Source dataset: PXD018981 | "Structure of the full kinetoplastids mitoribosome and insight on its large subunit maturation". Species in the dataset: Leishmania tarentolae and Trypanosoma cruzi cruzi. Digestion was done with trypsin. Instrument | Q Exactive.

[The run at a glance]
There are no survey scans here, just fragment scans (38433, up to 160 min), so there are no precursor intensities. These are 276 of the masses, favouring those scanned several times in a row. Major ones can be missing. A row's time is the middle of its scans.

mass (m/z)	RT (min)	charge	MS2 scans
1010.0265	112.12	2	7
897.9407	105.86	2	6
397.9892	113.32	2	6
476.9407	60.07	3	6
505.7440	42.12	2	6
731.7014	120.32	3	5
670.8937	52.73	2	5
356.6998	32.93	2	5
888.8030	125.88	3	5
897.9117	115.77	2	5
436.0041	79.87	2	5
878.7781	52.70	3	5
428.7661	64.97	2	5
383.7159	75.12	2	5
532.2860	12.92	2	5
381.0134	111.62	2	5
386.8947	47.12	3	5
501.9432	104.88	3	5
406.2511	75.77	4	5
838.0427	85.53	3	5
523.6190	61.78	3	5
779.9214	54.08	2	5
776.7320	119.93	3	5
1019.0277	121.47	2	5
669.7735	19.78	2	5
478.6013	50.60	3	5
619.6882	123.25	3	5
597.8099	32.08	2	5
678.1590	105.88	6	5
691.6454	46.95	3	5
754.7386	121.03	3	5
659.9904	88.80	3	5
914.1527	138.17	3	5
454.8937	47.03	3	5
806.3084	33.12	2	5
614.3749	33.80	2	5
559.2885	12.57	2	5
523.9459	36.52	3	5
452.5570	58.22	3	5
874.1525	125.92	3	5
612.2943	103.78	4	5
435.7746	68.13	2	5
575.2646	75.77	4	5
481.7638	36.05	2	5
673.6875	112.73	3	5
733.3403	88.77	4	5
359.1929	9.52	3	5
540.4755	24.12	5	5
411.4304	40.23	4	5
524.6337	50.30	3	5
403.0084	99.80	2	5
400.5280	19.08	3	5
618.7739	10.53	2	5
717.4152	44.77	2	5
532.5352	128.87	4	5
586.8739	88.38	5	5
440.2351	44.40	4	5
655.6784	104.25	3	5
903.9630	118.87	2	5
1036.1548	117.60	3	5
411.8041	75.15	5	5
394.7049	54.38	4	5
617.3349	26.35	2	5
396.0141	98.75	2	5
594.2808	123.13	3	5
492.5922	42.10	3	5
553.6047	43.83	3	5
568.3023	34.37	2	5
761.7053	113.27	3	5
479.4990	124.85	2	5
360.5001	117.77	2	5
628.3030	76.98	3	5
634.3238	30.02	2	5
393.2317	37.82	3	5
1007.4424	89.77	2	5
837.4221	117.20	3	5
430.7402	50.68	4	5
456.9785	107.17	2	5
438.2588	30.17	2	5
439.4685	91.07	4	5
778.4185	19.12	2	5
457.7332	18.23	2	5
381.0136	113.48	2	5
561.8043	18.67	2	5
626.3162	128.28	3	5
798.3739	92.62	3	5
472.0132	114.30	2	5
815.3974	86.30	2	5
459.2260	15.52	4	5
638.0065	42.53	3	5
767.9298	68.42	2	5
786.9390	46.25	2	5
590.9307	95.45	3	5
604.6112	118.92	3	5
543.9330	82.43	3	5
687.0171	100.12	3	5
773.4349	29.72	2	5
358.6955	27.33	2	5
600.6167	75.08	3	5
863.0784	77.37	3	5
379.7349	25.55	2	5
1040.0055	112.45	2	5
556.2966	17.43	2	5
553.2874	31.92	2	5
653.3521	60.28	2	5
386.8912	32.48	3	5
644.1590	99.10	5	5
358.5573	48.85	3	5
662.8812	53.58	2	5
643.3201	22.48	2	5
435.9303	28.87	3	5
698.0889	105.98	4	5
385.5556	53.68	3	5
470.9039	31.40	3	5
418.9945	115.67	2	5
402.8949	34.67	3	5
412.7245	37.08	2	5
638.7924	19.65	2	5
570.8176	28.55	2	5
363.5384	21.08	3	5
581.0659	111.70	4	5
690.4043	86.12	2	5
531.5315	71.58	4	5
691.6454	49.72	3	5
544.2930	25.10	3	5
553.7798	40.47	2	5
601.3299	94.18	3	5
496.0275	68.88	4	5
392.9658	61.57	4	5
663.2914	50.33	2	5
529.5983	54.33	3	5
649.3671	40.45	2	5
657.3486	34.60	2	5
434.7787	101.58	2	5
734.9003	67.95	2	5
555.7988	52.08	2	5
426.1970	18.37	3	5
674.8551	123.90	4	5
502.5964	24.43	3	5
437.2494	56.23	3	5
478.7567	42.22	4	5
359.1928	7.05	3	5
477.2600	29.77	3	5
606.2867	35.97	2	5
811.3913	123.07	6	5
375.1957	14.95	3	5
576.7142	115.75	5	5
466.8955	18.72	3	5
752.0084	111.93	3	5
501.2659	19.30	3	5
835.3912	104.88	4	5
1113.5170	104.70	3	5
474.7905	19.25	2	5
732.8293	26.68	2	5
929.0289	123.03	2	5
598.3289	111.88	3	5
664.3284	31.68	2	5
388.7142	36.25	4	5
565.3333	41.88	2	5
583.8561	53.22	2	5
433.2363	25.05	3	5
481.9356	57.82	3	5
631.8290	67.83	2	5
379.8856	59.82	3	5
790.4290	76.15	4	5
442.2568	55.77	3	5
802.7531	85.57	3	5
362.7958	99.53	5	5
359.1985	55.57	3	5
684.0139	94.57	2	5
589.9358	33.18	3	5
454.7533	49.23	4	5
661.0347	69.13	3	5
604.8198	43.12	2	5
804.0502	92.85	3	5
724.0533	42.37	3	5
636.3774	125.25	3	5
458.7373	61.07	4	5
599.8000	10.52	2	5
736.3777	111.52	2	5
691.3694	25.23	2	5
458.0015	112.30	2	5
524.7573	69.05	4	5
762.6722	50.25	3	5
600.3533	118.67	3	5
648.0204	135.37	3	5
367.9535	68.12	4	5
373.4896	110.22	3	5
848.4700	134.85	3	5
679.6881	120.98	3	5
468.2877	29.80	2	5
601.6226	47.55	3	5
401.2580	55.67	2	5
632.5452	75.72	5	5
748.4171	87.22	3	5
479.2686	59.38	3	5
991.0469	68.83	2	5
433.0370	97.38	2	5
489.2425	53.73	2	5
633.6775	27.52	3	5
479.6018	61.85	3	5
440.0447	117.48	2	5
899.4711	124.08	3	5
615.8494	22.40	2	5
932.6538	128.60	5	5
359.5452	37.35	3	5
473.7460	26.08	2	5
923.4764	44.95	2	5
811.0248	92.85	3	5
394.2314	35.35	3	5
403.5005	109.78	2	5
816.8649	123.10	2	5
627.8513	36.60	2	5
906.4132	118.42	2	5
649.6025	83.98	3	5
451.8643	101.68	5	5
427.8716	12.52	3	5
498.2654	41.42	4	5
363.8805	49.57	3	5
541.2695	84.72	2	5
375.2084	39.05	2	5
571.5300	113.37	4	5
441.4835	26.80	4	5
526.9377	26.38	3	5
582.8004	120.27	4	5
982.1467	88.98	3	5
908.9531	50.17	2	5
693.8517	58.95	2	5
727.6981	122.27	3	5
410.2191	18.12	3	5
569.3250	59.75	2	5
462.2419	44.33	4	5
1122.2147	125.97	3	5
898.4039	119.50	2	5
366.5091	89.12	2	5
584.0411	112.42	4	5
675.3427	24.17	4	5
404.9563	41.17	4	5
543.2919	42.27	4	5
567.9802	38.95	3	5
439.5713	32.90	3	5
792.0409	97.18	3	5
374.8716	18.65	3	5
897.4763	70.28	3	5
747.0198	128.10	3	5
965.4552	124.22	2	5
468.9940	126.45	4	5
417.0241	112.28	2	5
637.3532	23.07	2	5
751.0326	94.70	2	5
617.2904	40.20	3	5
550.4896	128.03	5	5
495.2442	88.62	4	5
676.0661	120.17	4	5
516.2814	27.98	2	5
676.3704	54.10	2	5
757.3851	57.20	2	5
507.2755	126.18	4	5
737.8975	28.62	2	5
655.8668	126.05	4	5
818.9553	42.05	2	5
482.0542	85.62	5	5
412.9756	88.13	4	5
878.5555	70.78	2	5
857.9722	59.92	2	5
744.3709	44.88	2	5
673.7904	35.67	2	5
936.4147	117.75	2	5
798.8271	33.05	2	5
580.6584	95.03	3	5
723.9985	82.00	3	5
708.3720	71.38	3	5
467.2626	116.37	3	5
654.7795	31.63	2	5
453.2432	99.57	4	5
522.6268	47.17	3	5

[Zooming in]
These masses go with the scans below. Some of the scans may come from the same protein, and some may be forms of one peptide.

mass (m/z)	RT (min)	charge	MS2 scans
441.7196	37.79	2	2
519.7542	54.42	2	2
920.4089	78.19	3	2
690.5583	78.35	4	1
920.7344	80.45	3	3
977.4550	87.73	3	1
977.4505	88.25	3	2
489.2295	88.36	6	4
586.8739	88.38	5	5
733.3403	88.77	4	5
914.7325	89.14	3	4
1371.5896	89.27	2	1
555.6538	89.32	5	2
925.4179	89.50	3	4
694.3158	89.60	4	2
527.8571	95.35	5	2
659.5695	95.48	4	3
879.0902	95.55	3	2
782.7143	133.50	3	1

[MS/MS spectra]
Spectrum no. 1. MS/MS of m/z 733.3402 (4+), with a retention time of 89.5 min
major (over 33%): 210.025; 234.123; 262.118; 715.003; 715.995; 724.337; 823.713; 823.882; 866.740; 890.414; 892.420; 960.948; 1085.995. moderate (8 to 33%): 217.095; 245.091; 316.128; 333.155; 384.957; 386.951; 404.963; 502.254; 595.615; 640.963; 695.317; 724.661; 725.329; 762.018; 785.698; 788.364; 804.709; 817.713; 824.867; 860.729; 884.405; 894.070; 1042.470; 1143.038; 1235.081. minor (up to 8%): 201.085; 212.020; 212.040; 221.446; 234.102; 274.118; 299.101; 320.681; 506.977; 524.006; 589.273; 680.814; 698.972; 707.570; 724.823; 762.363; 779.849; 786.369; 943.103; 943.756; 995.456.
Peptide: NFAEGGAISYHHAQSPMEYAEATHRR [0.99]
Annotation:
201.085,AE internal
234.123,a(2)
245.091,b(2)-NH3
262.118,b(2)
316.128,b(3)-NH3
320.681,y(5) 2+
333.155,b(3)
502.254,y(8) 2+
640.963,y(16) 3+
680.814,y(11) 2+
695.317,y(17) 3+
724.337,y(12) 2+
762.018,y(19) 3+
779.849,y(13)-NH3 2+
785.698,y(20) 3+
788.364,y(13) 2+
804.709,y(21) 3+
823.713,y(22) 3+
823.882,y(14) 2+
866.740,y(23) 3+
890.414,y(24) 3+
892.420,y(15) 2+
960.948,y(16) 2+
1042.470,y(17) 2+
1085.995,y(18) 2+
1235.081,y(22) 2+

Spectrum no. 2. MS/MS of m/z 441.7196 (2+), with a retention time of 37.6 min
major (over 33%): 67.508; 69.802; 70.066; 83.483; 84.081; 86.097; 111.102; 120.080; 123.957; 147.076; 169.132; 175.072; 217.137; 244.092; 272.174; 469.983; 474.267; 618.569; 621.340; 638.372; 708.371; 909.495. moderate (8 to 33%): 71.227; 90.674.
Peptide: SSSFTTPR [0.99]
Annotation:
70.066,Imm-P
120.080,Imm-F
147.076,a(2)
175.072,b(2)
244.092,b(3)-H2O
272.174,y(2)
474.267,y(4)
621.340,y(5)
708.371,y(6)

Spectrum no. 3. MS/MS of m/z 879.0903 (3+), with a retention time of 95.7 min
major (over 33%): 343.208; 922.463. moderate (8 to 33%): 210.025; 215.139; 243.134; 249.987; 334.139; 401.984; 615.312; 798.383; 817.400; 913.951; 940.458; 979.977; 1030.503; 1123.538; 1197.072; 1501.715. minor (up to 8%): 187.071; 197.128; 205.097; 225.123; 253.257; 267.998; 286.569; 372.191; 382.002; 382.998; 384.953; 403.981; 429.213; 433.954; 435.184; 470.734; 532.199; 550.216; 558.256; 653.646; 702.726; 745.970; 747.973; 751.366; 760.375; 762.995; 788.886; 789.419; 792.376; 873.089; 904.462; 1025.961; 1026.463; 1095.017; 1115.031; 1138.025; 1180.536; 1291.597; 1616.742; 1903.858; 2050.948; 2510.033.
Peptide: ELFGETDPLGGQAHKDYYRDPAR [0.99]
Annotation:
187.071,GE internal
205.097,FG internal
215.139,a(2)
225.123,b(2)-H2O
243.134,b(2)
334.139,FGE internal
343.208,y(3)
372.191,b(3)-H2O
429.213,b(4)-H2O
435.184,FGET internal
470.734,y(7) 2+
558.256,b(5)-H2O
751.366,y(12)-H2O 2+
760.375,y(12) 2+
788.886,y(13) 2+
798.383,y(21) 3+
817.400,y(14) 2+
873.089,precursor-H2O 3+
913.951,y(16)-NH3 2+
922.463,y(16) 2+
940.458,y(7)
979.977,y(17) 2+
1030.503,y(18) 2+
1095.017,y(19) 2+
1115.031,y(20)-NH3 2+
1123.538,y(20) 2+
1138.025,b(20)-H2O 2+
1197.072,y(21) 2+
1501.715,y(12)-H2O
1616.742,y(14)-NH3

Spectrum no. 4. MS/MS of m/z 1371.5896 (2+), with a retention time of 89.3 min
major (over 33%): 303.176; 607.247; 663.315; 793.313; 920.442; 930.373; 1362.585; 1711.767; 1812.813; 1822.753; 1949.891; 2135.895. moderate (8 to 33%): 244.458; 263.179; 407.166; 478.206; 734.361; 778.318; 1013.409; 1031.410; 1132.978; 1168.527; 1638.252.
Peptide: [-17.0265]-QASHAEGEHTSSSLNSTDWATQMQR [0.90]
Annotation:
303.176,y(2)
407.166,b(4)
478.206,b(5)
607.247,b(6)
663.315,y(5)
734.361,y(6)
793.313,b(8)
920.442,y(7)
930.373,b(9)
1013.409,b(10)-H2O
1031.410,b(10)
1132.978,y(20) 2+
1168.527,y(21) 2+
1362.585,precursor-H2O 2+
1711.767,y(15)
1812.813,y(16)
1822.753,b(18)
1949.891,y(17)

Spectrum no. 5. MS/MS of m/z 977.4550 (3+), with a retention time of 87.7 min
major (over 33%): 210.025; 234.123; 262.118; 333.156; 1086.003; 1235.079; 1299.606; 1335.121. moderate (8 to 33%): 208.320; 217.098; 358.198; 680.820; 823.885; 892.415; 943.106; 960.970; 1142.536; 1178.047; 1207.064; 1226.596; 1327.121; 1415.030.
Same neutral mass as scan 1, at another charge, but 2 min earlier. Recurring here: that scan's b(2), b(3), y(11) 2+, y(14) 2+, y(15) 2+, y(18) 2+ and y(22) 2+.
Peptide: NFAEGGAISYHHAQSPMEYAEATHRR [0.90]
Annotation:
234.123,a(2)
262.118,b(2)
333.156,b(3)
680.820,y(11) 2+
823.885,y(14) 2+
892.415,y(15) 2+
1086.003,y(18) 2+
1142.536,y(19) 2+
1178.047,y(20) 2+
1235.079,y(22) 2+
1299.606,y(23) 2+
1335.121,y(24) 2+

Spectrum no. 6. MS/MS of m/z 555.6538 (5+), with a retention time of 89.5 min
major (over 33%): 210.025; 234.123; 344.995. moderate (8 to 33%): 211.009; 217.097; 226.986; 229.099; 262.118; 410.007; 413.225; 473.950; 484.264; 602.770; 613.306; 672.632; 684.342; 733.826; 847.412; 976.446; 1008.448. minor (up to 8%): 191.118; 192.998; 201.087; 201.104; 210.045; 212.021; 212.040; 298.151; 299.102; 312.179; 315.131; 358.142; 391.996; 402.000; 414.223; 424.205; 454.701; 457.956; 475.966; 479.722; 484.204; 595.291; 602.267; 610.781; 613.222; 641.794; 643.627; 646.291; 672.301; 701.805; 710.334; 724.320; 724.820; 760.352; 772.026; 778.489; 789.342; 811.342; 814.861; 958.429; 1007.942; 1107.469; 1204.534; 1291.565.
Relative to scan 1, the neutral mass is about 156.10 Da lighter. Shared peaks include that scan's b(2). Moved by the same mass, divided by the ion's charge: that scan's y(8) 2+ to 424.205 (y(7) 2+ here), y(11) 2+ to 602.770 (y(10) 2+ here), y(12) 2+ to 646.291 (y(11) 2+ here), y(18) 2+ to 1007.942 (y(17) 2+ here).
Peptide: NFAEGGAISYHHAQSPMEYAEATHR [0.99]
Annotation:
201.087,AE internal
201.104,PM-CO internal
229.099,PM internal
234.123,a(2)
262.118,b(2)
298.151,y(5)-H2O 2+
312.179,y(2)
315.131,AEGG internal
358.142,PME internal
413.225,y(3)
424.205,y(7) 2+
479.722,y(8)-H2O 2+
484.264,y(4)
595.291,y(5)-H2O
602.770,y(10) 2+
613.306,y(5)
646.291,y(11) 2+
672.301,y(17) 3+
672.632,y(17) 3+ isotope
684.342,y(6)
701.805,y(12)-NH3 2+
710.334,y(12) 2+
733.826,b(14)-NH3 2+
760.352,b(8)
847.412,y(7)
958.429,y(8)-H2O
976.446,y(8)
1007.942,y(17) 2+
1008.448,y(17) 2+ isotope
1107.469,y(9)
1204.534,y(10)
1291.565,y(11)

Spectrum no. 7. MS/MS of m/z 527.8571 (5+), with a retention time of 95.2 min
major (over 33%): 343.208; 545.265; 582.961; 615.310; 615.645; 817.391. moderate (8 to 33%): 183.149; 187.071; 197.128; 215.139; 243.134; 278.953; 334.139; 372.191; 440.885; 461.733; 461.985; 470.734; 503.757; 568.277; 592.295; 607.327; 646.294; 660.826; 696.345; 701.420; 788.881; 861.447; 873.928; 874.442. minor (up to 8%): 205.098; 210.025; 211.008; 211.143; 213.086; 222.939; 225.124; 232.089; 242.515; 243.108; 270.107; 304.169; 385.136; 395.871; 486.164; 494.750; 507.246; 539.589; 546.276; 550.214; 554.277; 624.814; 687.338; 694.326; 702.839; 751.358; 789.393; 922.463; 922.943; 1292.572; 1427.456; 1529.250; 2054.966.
Same neutral mass as scan 3, at another charge. Shared peaks include that scan's b(2), y(3), y(7) 2+, y(13) 2+, y(14) 2+ and y(16) 2+.
Peptide: ELFGETDPLGGQAHKDYYRDPAR [0.99]
Annotation:
183.149,PL-CO internal
187.071,GE internal
205.098,FG internal
211.143,PL internal
213.086,DP internal
215.139,a(2)
225.124,b(2)-H2O
243.108,GGQ internal
243.134,b(2)
334.139,FGE internal
343.208,y(3)
372.191,b(3)-H2O
440.885,y(10) 3+
461.733,y(7)-H2O 2+
470.734,y(7) 2+
507.246,y(12) 3+
545.265,y(14) 3+
582.961,y(15) 3+
592.295,y(9) 2+
615.310,y(16) 3+
615.645,y(16) 3+ isotope
660.826,y(10) 2+
687.338,y(18) 3+
696.345,y(11) 2+
751.358,y(12)-H2O 2+
788.881,y(13) 2+
817.391,y(14) 2+
873.928,y(15) 2+
922.463,y(16) 2+

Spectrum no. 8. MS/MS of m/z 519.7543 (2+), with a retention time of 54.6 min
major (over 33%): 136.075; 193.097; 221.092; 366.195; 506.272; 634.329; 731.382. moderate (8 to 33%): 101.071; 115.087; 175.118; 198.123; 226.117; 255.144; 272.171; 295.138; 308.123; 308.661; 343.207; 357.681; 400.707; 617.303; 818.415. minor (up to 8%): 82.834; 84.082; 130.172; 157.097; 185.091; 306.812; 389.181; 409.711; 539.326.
Peptide: GYSPQYAPR [0.99]
Annotation:
101.071,Imm-Q
136.075,Imm-Y
157.097,SP-CO internal
175.118,y(1)
185.091,SP internal
193.097,a(2)
198.123,PQ-CO internal
221.092,b(2)
226.117,PQ internal
255.144,y(2)-NH3
272.171,y(2)
308.123,b(3)
343.207,y(3)
357.681,y(6)-NH3 2+
366.195,y(6) 2+
389.181,PQY internal
400.707,y(7)-H2O 2+
409.711,y(7) 2+
506.272,y(4)
617.303,y(5)-NH3
634.329,y(5)
731.382,y(6)
818.415,y(7)

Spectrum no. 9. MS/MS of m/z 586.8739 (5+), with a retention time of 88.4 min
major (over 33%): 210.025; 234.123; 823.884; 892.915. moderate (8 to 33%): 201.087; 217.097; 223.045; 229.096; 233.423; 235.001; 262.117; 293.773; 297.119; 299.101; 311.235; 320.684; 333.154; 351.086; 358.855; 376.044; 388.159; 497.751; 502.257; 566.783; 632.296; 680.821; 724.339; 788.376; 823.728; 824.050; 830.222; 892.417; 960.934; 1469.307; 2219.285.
The same neutral mass as scan 1, at another charge. The peaks in common include that scan's y(8) 2+, y(11) 2+, y(12) 2+, y(13) 2+, y(14) 2+, y(15) 2+, y(16) 2+ and y(22) 3+.
Peptide: NFAEGGAISYHHAQSPMEYAEATHRR [0.99]
Annotation:
201.087,AE internal
234.123,a(2)
262.117,b(2)
320.684,y(5) 2+
333.154,b(3)
388.159,SYH internal
502.257,y(8) 2+
566.783,y(9) 2+
632.296,y(10) 2+
680.821,y(11) 2+
724.339,y(12) 2+
788.376,y(13) 2+
823.728,y(22) 3+
823.884,y(14) 2+
892.417,y(15) 2+
892.915,y(15) 2+ isotope
960.934,y(16) 2+

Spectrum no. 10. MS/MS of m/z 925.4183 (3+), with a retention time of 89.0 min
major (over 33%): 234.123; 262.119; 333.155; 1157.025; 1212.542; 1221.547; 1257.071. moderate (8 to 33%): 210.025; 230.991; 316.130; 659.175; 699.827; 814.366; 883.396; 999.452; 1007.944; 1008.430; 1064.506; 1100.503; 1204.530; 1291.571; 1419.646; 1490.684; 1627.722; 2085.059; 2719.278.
Same neutral mass as scan 6, in a different charge state. The peaks in common include scan 6's b(2), y(10), y(11) and y(17) 2+.
Peptide: NFAEGGAISYHHAQSPMEYAEATHR [0.90]
Annotation:
234.123,a(2)
262.119,b(2)
316.130,b(3)-NH3
333.155,b(3)
814.366,y(14) 2+
1007.944,y(17) 2+
1157.025,y(21) 2+
1204.530,y(10)
1212.542,y(22)-H2O 2+
1221.547,y(22) 2+
1257.071,y(23) 2+
1291.571,y(11)
1627.722,y(14)

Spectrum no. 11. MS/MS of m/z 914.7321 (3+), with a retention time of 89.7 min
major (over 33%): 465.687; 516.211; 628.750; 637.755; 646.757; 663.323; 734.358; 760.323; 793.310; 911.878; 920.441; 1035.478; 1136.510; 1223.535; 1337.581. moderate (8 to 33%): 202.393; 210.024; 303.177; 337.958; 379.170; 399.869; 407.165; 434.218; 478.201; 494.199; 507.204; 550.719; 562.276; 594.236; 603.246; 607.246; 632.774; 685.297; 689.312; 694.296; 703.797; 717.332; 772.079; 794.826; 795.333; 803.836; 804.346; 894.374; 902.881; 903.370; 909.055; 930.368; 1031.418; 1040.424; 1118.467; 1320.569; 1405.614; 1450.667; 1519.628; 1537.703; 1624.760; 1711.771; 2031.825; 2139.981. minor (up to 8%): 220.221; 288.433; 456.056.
The same neutral mass as scan 4, at another charge and at about the same time. Recurring here: that scan's b(8), b(9), b(10), y(2), y(5), y(6), y(7) and y(15).
Peptide: [-17.0265]-QASHAEGEHTSSSLNSTDWATQMQR [0.99]
Annotation:
303.177,y(2)
379.170,a(4)
407.165,b(4)
434.218,y(3)
465.687,b(9) 2+
478.201,b(5)
507.204,b(10)-H2O 2+
516.211,b(10) 2+
550.719,b(11)-H2O 2+
562.276,y(4)
594.236,b(12)-H2O 2+
603.246,b(12) 2+
607.246,b(6)
637.755,b(13)-H2O 2+
646.757,b(13) 2+
663.323,y(5)
694.296,b(14)-H2O 2+
717.332,y(6)-NH3
734.358,y(6)
760.323,b(15) 2+
793.310,b(8)
794.826,b(16)-H2O 2+
795.333,b(16)-NH3 2+
803.836,b(16) 2+
804.346,y(14)-NH3 2+
902.881,b(18)-H2O 2+
903.370,b(18)-NH3 2+
909.055,precursor-NH3 3+
911.878,b(18) 2+
920.441,y(7)
930.368,b(9)
1031.418,b(10)
1035.478,y(8)
1040.424,b(20) 2+
1136.510,y(9)
1223.535,y(10)
1320.569,y(11)-NH3
1337.581,y(11)
1405.614,b(14)
1450.667,y(12)
1519.628,b(15)
1537.703,y(13)
1624.760,y(14)
1711.771,y(15)

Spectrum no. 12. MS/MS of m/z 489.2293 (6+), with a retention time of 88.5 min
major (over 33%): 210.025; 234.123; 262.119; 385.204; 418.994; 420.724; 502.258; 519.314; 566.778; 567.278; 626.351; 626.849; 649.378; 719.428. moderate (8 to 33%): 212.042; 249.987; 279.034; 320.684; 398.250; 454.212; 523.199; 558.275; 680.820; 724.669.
Same neutral mass as scan 1, in a different charge state. The peaks in common include scan 1's b(2), y(5) 2+, y(8) 2+ and y(11) 2+.
Peptide: NFAEGGAISYHHAQSPMEYAEATHRR [0.90]
Annotation:
234.123,a(2)
262.119,b(2)
320.684,y(5) 2+
385.204,y(6) 2+
420.724,y(7) 2+
454.212,y(11) 3+
502.258,y(8) 2+
558.275,y(9)-NH3 2+
566.778,y(9) 2+
680.820,y(11) 2+

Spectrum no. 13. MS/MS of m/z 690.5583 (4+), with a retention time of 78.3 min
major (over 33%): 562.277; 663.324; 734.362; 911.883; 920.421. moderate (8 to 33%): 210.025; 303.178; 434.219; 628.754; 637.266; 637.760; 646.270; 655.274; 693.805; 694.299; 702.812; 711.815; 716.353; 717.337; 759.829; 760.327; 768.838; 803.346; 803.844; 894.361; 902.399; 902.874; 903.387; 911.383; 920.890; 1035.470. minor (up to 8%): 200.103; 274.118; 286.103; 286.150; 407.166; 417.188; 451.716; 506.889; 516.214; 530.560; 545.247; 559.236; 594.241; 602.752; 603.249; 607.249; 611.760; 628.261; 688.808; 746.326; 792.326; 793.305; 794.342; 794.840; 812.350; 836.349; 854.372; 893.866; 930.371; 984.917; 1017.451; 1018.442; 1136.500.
Against scan 11, the neutral mass is about 17.03 Da heavier. Shared peaks include scan 11's y(2), y(3), y(4), y(5), y(6) and y(8). Shifted by that mass, divided by the ion's charge: scan 11's b(12) 2+ to 611.760, b(13) 2+ to 655.274, b(15) 2+ to 768.838, b(16) 2+ to 812.350.
Peptide: QASHAEGEHTSSSLNSTDWATQMQR [0.99]
Annotation:
200.103,b(2)
286.150,y(2)-NH3
303.178,y(2)
407.166,b(4)-NH3
417.188,y(3)-NH3
434.219,y(3)
451.716,y(7)-H2O 2+
516.214,b(10)-NH3 2+
545.247,y(4)-NH3
559.236,b(11)-H2O 2+
562.277,y(4)
602.752,b(12)-H2O 2+
603.249,b(12)-NH3 2+
607.249,b(6)-NH3
611.760,b(12) 2+
646.270,b(13)-H2O 2+
655.274,b(13) 2+
663.324,y(5)
702.812,b(14)-H2O 2+
711.815,b(14) 2+
716.353,y(6)-H2O
717.337,y(6)-NH3
734.362,y(6)
759.829,b(15)-H2O 2+
760.327,b(15)-NH3 2+
768.838,b(15) 2+
792.326,b(8)-H2O
793.305,b(8)-NH3
803.346,b(16)-H2O 2+
803.844,b(16)-NH3 2+
812.350,b(16) 2+
854.372,b(17)-NH3 2+
911.383,b(18)-H2O 2+
911.883,b(18)-NH3 2+
930.371,b(9)-NH3
1017.451,y(8)-H2O
1018.442,y(8)-NH3
1035.470,y(8)

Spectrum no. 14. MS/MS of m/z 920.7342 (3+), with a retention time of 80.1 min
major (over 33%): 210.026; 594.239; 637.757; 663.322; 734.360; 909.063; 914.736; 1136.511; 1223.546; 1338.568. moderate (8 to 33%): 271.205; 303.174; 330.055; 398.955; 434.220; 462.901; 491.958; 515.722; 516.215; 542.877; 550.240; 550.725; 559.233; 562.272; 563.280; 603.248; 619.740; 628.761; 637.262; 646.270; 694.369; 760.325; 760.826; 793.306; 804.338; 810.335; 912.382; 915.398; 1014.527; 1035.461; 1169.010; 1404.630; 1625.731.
Against scan 13, this peptide measures about 0.98 Da heavier. The peaks in common include scan 13's y(2), y(3), y(4), y(5), y(6) and y(8).
Peptide: QASHAEGEHTSSSLN[+0.9840]STDWATQMQR [0.98]
Annotation:
303.174,y(2)
434.220,y(3)
515.722,b(10)-H2O 2+
516.215,b(10)-NH3 2+
559.233,b(11)-H2O 2+
562.272,y(4)
603.248,b(12)-NH3 2+
646.270,b(13)-H2O 2+
663.322,y(5)
734.360,y(6)
760.325,b(15)-H2O 2+
760.826,b(15)-NH3 2+
793.306,b(8)-NH3
804.338,b(16)-NH3 2+
810.335,b(8)
912.382,b(18)-NH3 2+
914.736,precursor-H2O 3+
1035.461,y(8)
1136.511,y(9)
1169.010,y(21) 2+
1223.546,y(10)
1338.568,y(11)
1404.630,b(14)-H2O
1625.731,y(14)

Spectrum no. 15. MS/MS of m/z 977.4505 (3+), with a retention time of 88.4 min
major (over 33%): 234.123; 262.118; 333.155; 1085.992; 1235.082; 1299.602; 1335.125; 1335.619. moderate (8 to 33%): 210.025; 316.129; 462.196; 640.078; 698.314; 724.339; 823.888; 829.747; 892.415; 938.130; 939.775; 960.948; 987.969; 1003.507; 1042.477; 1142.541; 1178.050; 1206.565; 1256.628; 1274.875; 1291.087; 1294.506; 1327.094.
The same neutral mass as scan 1, in a different charge state. Shared peaks include scan 1's b(3), y(12) 2+, y(14) 2+, y(15) 2+, y(16) 2+, y(17) 2+, y(18) 2+ and y(22) 2+.
Peptide: NFAEGGAISYHHAQSPMEYAEATHRR [0.99]
Annotation:
234.123,a(2)
262.118,b(2)
316.129,b(3)-NH3
333.155,b(3)
462.196,b(4)
724.339,y(12) 2+
823.888,y(14) 2+
892.415,y(15) 2+
960.948,y(16) 2+
1003.507,y(8)
1042.477,y(17) 2+
1085.992,y(18) 2+
1142.541,y(19) 2+
1178.050,y(20) 2+
1206.565,y(21) 2+
1235.082,y(22) 2+
1291.087,y(23)-NH3 2+
1299.602,y(23) 2+
1335.125,y(24) 2+
1335.619,y(24) 2+ isotope

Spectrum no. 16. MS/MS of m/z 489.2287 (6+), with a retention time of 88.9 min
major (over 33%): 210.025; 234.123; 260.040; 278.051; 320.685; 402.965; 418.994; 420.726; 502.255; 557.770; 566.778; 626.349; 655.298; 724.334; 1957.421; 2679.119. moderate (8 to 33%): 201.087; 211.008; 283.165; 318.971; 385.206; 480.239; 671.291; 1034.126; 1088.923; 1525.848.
Same neutral mass as scan 1, at another charge. The peaks in common include that scan's y(5) 2+, y(8) 2+ and y(12) 2+.
Peptide: NFAEGGAISYHHAQSPMEYAEATHRR [0.60]
Annotation:
234.123,a(2)
320.685,y(5) 2+
385.206,y(6) 2+
420.726,y(7) 2+
502.255,y(8) 2+
557.770,y(9)-H2O 2+
566.778,y(9) 2+
724.334,y(12) 2+

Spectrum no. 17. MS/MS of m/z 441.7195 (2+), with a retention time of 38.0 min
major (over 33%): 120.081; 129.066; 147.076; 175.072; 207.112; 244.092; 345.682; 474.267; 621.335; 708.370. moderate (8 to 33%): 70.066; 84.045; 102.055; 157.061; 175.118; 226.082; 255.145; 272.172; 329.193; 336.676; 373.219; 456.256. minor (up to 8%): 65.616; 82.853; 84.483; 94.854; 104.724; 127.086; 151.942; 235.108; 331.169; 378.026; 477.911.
The same precursor as scan 2 and at about the same time. The peaks in common include that scan's b(2), y(2), y(4), y(5) and y(6).
Peptide: SSSFTTPR [0.99]
Annotation:
70.066,Imm-P
120.081,Imm-F
147.076,a(2)
157.061,b(2)-H2O
175.072,b(2)
175.118,y(1)
207.112,SF-CO internal
235.108,SF internal
244.092,b(3)-H2O
255.145,y(2)-NH3
272.172,y(2)
345.682,y(6)-H2O 2+
373.219,y(3)
456.256,y(4)-H2O
474.267,y(4)
621.335,y(5)
708.370,y(6)

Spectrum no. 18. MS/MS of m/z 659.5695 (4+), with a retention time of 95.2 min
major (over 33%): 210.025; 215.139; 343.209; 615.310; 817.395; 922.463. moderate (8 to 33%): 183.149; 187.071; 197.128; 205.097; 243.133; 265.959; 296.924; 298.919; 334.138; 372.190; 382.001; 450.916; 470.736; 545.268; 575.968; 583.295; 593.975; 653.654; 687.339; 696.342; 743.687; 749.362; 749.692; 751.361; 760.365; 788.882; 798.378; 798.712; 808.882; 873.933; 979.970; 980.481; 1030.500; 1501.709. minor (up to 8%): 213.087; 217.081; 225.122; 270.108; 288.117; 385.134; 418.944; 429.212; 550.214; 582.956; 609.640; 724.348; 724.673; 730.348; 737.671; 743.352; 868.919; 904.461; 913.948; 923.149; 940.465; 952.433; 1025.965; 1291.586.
The same neutral mass as scan 3, at another charge. Shared peaks include that scan's y(7) 2+, y(12) 2+, y(13) 2+, y(14) 2+, y(16) 2+, y(17) 2+, y(18) 2+ and y(21) 3+.
Peptide: ELFGETDPLGGQAHKDYYRDPAR [0.99]
Annotation:
187.071,GE internal
205.097,FG internal
213.087,DP internal
215.139,a(2)
217.081,TD internal
225.122,b(2)-H2O
243.133,b(2)
270.108,GET-H2O internal
288.117,GET internal
334.138,FGE internal
343.209,y(3)
372.190,b(3)-H2O
429.212,b(4)-H2O
470.736,y(7) 2+
545.268,y(14) 3+
582.956,y(15) 3+
583.295,y(9)-H2O 2+
615.310,y(16) 3+
653.654,y(17) 3+
687.339,y(18) 3+
696.342,y(11) 2+
730.348,y(19) 3+
749.362,y(20) 3+
749.692,y(20) 3+ isotope
751.361,y(12)-H2O 2+
760.365,y(12) 2+
788.882,y(13) 2+
798.378,y(21) 3+
798.712,y(21) 3+ isotope
808.882,y(14)-NH3 2+
817.395,y(14) 2+
873.933,y(15) 2+
913.948,y(16)-NH3 2+
922.463,y(16) 2+
940.465,y(7)
979.970,y(17) 2+
980.481,y(17) 2+ isotope
1030.500,y(18) 2+
1501.709,y(12)-H2O

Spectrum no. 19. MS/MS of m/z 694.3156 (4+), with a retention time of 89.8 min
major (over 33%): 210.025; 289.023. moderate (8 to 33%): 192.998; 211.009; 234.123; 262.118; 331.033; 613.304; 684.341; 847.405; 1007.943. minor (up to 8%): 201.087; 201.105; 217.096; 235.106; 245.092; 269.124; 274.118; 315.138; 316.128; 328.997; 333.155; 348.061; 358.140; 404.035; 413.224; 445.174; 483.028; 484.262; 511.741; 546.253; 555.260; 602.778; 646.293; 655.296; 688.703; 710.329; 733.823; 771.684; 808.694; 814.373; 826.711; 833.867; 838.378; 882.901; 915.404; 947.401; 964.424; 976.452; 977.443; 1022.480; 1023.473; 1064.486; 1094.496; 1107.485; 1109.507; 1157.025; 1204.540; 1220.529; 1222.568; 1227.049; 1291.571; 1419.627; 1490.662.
Same neutral mass as scan 10, in a different charge state. The peaks in common include scan 10's b(2), b(3), y(10), y(11), y(14) 2+, y(17) 2+ and y(21) 2+.
Peptide: NFAEGGAISYHHAQSPMEYAEATHR [0.99]
Annotation:
201.087,AE internal
234.123,a(2)
235.106,YA internal
245.092,b(2)-NH3
262.118,b(2)
316.128,b(3)-NH3
333.155,b(3)
358.140,PME internal
413.224,y(3)
445.174,b(4)-NH3
484.262,y(4)
602.778,y(10) 2+
613.304,y(5)
646.293,y(11) 2+
684.341,y(6)
733.823,b(14)-NH3 2+
771.684,y(21) 3+
814.373,y(14) 2+
838.378,y(23) 3+
882.901,y(15) 2+
964.424,b(18) 2+
976.452,y(8)
1007.943,y(17) 2+
1064.486,y(18) 2+
1107.485,y(9)
1157.025,y(21) 2+
1204.540,y(10)
1291.571,y(11)
1419.627,y(12)
1490.662,y(13)

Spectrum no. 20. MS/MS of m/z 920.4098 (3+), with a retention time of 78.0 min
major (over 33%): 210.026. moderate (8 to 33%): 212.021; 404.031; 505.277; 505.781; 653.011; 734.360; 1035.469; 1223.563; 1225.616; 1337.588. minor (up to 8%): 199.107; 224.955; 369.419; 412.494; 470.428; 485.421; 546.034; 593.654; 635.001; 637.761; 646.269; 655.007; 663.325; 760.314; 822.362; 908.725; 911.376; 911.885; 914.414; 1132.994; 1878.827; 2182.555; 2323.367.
Same neutral mass as scan 13, at another charge and at about the same time. Recurring here: that scan's y(5), y(6) and y(8).
Peptide: QASHAEGEHTSSSLNSTDWATQMQR [0.90]
Annotation:
646.269,b(13)-H2O 2+
663.325,y(5)
734.360,y(6)
911.885,b(18)-NH3 2+
1035.469,y(8)
1132.994,y(20) 2+
1337.588,y(11)

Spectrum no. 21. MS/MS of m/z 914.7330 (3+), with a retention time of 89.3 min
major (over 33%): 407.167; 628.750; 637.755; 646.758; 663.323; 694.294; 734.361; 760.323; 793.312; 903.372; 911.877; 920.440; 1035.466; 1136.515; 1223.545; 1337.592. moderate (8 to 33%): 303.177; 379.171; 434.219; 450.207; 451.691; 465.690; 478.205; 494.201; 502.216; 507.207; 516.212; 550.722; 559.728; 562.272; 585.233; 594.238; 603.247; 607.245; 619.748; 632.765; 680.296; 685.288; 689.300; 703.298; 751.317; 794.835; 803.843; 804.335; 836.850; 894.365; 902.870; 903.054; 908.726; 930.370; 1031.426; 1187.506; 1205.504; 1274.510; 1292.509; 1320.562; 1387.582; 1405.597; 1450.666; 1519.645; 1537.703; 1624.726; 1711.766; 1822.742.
Same precursor as scan 11 and at about the same time. Shared peaks include scan 11's y(8), y(9), y(10), y(11), y(12), y(13), y(14) and y(15).
Peptide: [-17.0265]-QASHAEGEHTSSSLNSTDWATQMQR [0.99]
Annotation:
303.177,y(2)
379.171,a(4)
407.167,b(4)
434.219,y(3)
450.207,a(5)
465.690,b(9) 2+
478.205,b(5)
507.207,b(10)-H2O 2+
516.212,b(10) 2+
550.722,b(11)-H2O 2+
559.728,b(11) 2+
562.272,y(4)
594.238,b(12)-H2O 2+
603.247,b(12) 2+
607.245,b(6)
637.755,b(13)-H2O 2+
646.758,b(13) 2+
663.323,y(5)
694.294,b(14)-H2O 2+
703.298,b(14) 2+
734.361,y(6)
751.317,b(15)-H2O 2+
760.323,b(15) 2+
793.312,b(8)
794.835,b(16)-H2O 2+
803.843,b(16) 2+
902.870,b(18)-H2O 2+
903.372,b(18)-NH3 2+
908.726,precursor-H2O 3+
911.877,b(18) 2+
920.440,y(7)
930.370,b(9)
1031.426,b(10)
1035.466,y(8)
1136.515,y(9)
1223.545,y(10)
1274.510,b(13)-H2O
1292.509,b(13)
1320.562,y(11)-NH3
1337.592,y(11)
1387.582,b(14)-H2O
1405.597,b(14)
1450.666,y(12)
1519.645,b(15)
1537.703,y(13)
1624.726,y(14)
1711.766,y(15)
1822.742,b(18)

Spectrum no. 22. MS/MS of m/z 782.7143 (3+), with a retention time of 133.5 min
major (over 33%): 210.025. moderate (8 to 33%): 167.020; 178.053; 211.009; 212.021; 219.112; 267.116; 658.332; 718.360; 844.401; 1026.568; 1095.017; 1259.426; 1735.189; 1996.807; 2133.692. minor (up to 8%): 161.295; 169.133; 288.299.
Peptide: RSWLDHDVARMEAAFQEQR picked at isotope +1 [0.60]
Annotation:
658.332,b(5)
718.360,y(12) 2+
844.401,y(14) 2+
1095.017,y(18) 2+

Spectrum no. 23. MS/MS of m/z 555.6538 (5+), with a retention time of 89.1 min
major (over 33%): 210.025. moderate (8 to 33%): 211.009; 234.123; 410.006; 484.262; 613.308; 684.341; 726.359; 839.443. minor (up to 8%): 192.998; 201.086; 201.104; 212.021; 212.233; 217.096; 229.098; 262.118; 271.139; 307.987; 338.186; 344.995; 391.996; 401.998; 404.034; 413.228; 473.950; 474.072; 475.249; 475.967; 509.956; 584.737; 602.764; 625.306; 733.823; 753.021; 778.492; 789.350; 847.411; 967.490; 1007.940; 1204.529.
The same precursor as scan 6 and at about the same time. The peaks in common include that scan's b(2), y(3), y(4), y(5), y(6), y(10), y(10) 2+ and y(17) 2+.
Peptide: NFAEGGAISYHHAQSPMEYAEATHR [0.90]
Annotation:
234.123,a(2)
262.118,b(2)
413.228,y(3)
484.262,y(4)
602.764,y(10) 2+
613.308,y(5)
684.341,y(6)
733.823,b(14)-NH3 2+
847.411,b(9)
1007.940,y(17) 2+
1204.529,y(10)

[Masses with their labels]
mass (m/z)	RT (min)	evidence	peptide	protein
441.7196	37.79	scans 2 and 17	SSSFTTPR	Uncharacterized protein (A0A2V2W9E3)
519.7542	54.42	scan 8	GYSPQYAPR	Uncharacterized protein (A0A2V2W9E3)
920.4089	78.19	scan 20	QASHAEGEHTSSSLNSTDWATQMQR	Uncharacterized protein (A0A2V2W9E3)
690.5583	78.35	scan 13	QASHAEGEHTSSSLNSTDWATQMQR	Uncharacterized protein (A0A2V2W9E3)
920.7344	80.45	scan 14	QASHAEGEHTSSSLN[+0.9840]STDWATQMQR	Uncharacterized protein (A0A2V2W9E3)
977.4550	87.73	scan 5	NFAEGGAISYHHAQSPMEYAEATHRR	Uncharacterized protein (A0A2V2W9E3)
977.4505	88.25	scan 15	NFAEGGAISYHHAQSPMEYAEATHRR	Uncharacterized protein (A0A2V2W9E3)
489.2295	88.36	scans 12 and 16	NFAEGGAISYHHAQSPMEYAEATHRR	Uncharacterized protein (A0A2V2W9E3)
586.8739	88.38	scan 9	NFAEGGAISYHHAQSPMEYAEATHRR	Uncharacterized protein (A0A2V2W9E3)
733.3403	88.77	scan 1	NFAEGGAISYHHAQSPMEYAEATHRR	Uncharacterized protein (A0A2V2W9E3)
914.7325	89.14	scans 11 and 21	[-17.0265]-QASHAEGEHTSSSLNSTDWATQMQR	Uncharacterized protein (A0A2V2W9E3)
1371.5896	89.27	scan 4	[-17.0265]-QASHAEGEHTSSSLNSTDWATQMQR	Uncharacterized protein (A0A2V2W9E3)
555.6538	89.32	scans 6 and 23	NFAEGGAISYHHAQSPMEYAEATHR	Uncharacterized protein (A0A2V2W9E3)
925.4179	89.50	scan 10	NFAEGGAISYHHAQSPMEYAEATHR	Uncharacterized protein (A0A2V2W9E3)
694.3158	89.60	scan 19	NFAEGGAISYHHAQSPMEYAEATHR	Uncharacterized protein (A0A2V2W9E3)
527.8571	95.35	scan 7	ELFGETDPLGGQAHKDYYRDPAR	Uncharacterized protein (A0A2V2W9E3)
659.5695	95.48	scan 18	ELFGETDPLGGQAHKDYYRDPAR	Uncharacterized protein (A0A2V2W9E3)
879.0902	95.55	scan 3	ELFGETDPLGGQAHKDYYRDPAR	Uncharacterized protein (A0A2V2W9E3)
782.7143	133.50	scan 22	RSWLDHDVARMEAAFQEQR picked at isotope +1 (uncertain)	Uncharacterized protein (A0A2V2W9E3), if the peptide is right

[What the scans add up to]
- Scans 1, 2, 3, 4, 5, 6, 7, 8, 9, 10, 11, 12, 13, 14, 15, 17, 18, 19, 20, 21 and 23: 6 peptides of Uncharacterized protein (C3747_136g108, A0A2V2W9E3, Trypanosoma cruzi). These scans cover residues 41-131 of its 1175 residues. Scans 16 and 22 may belong here too.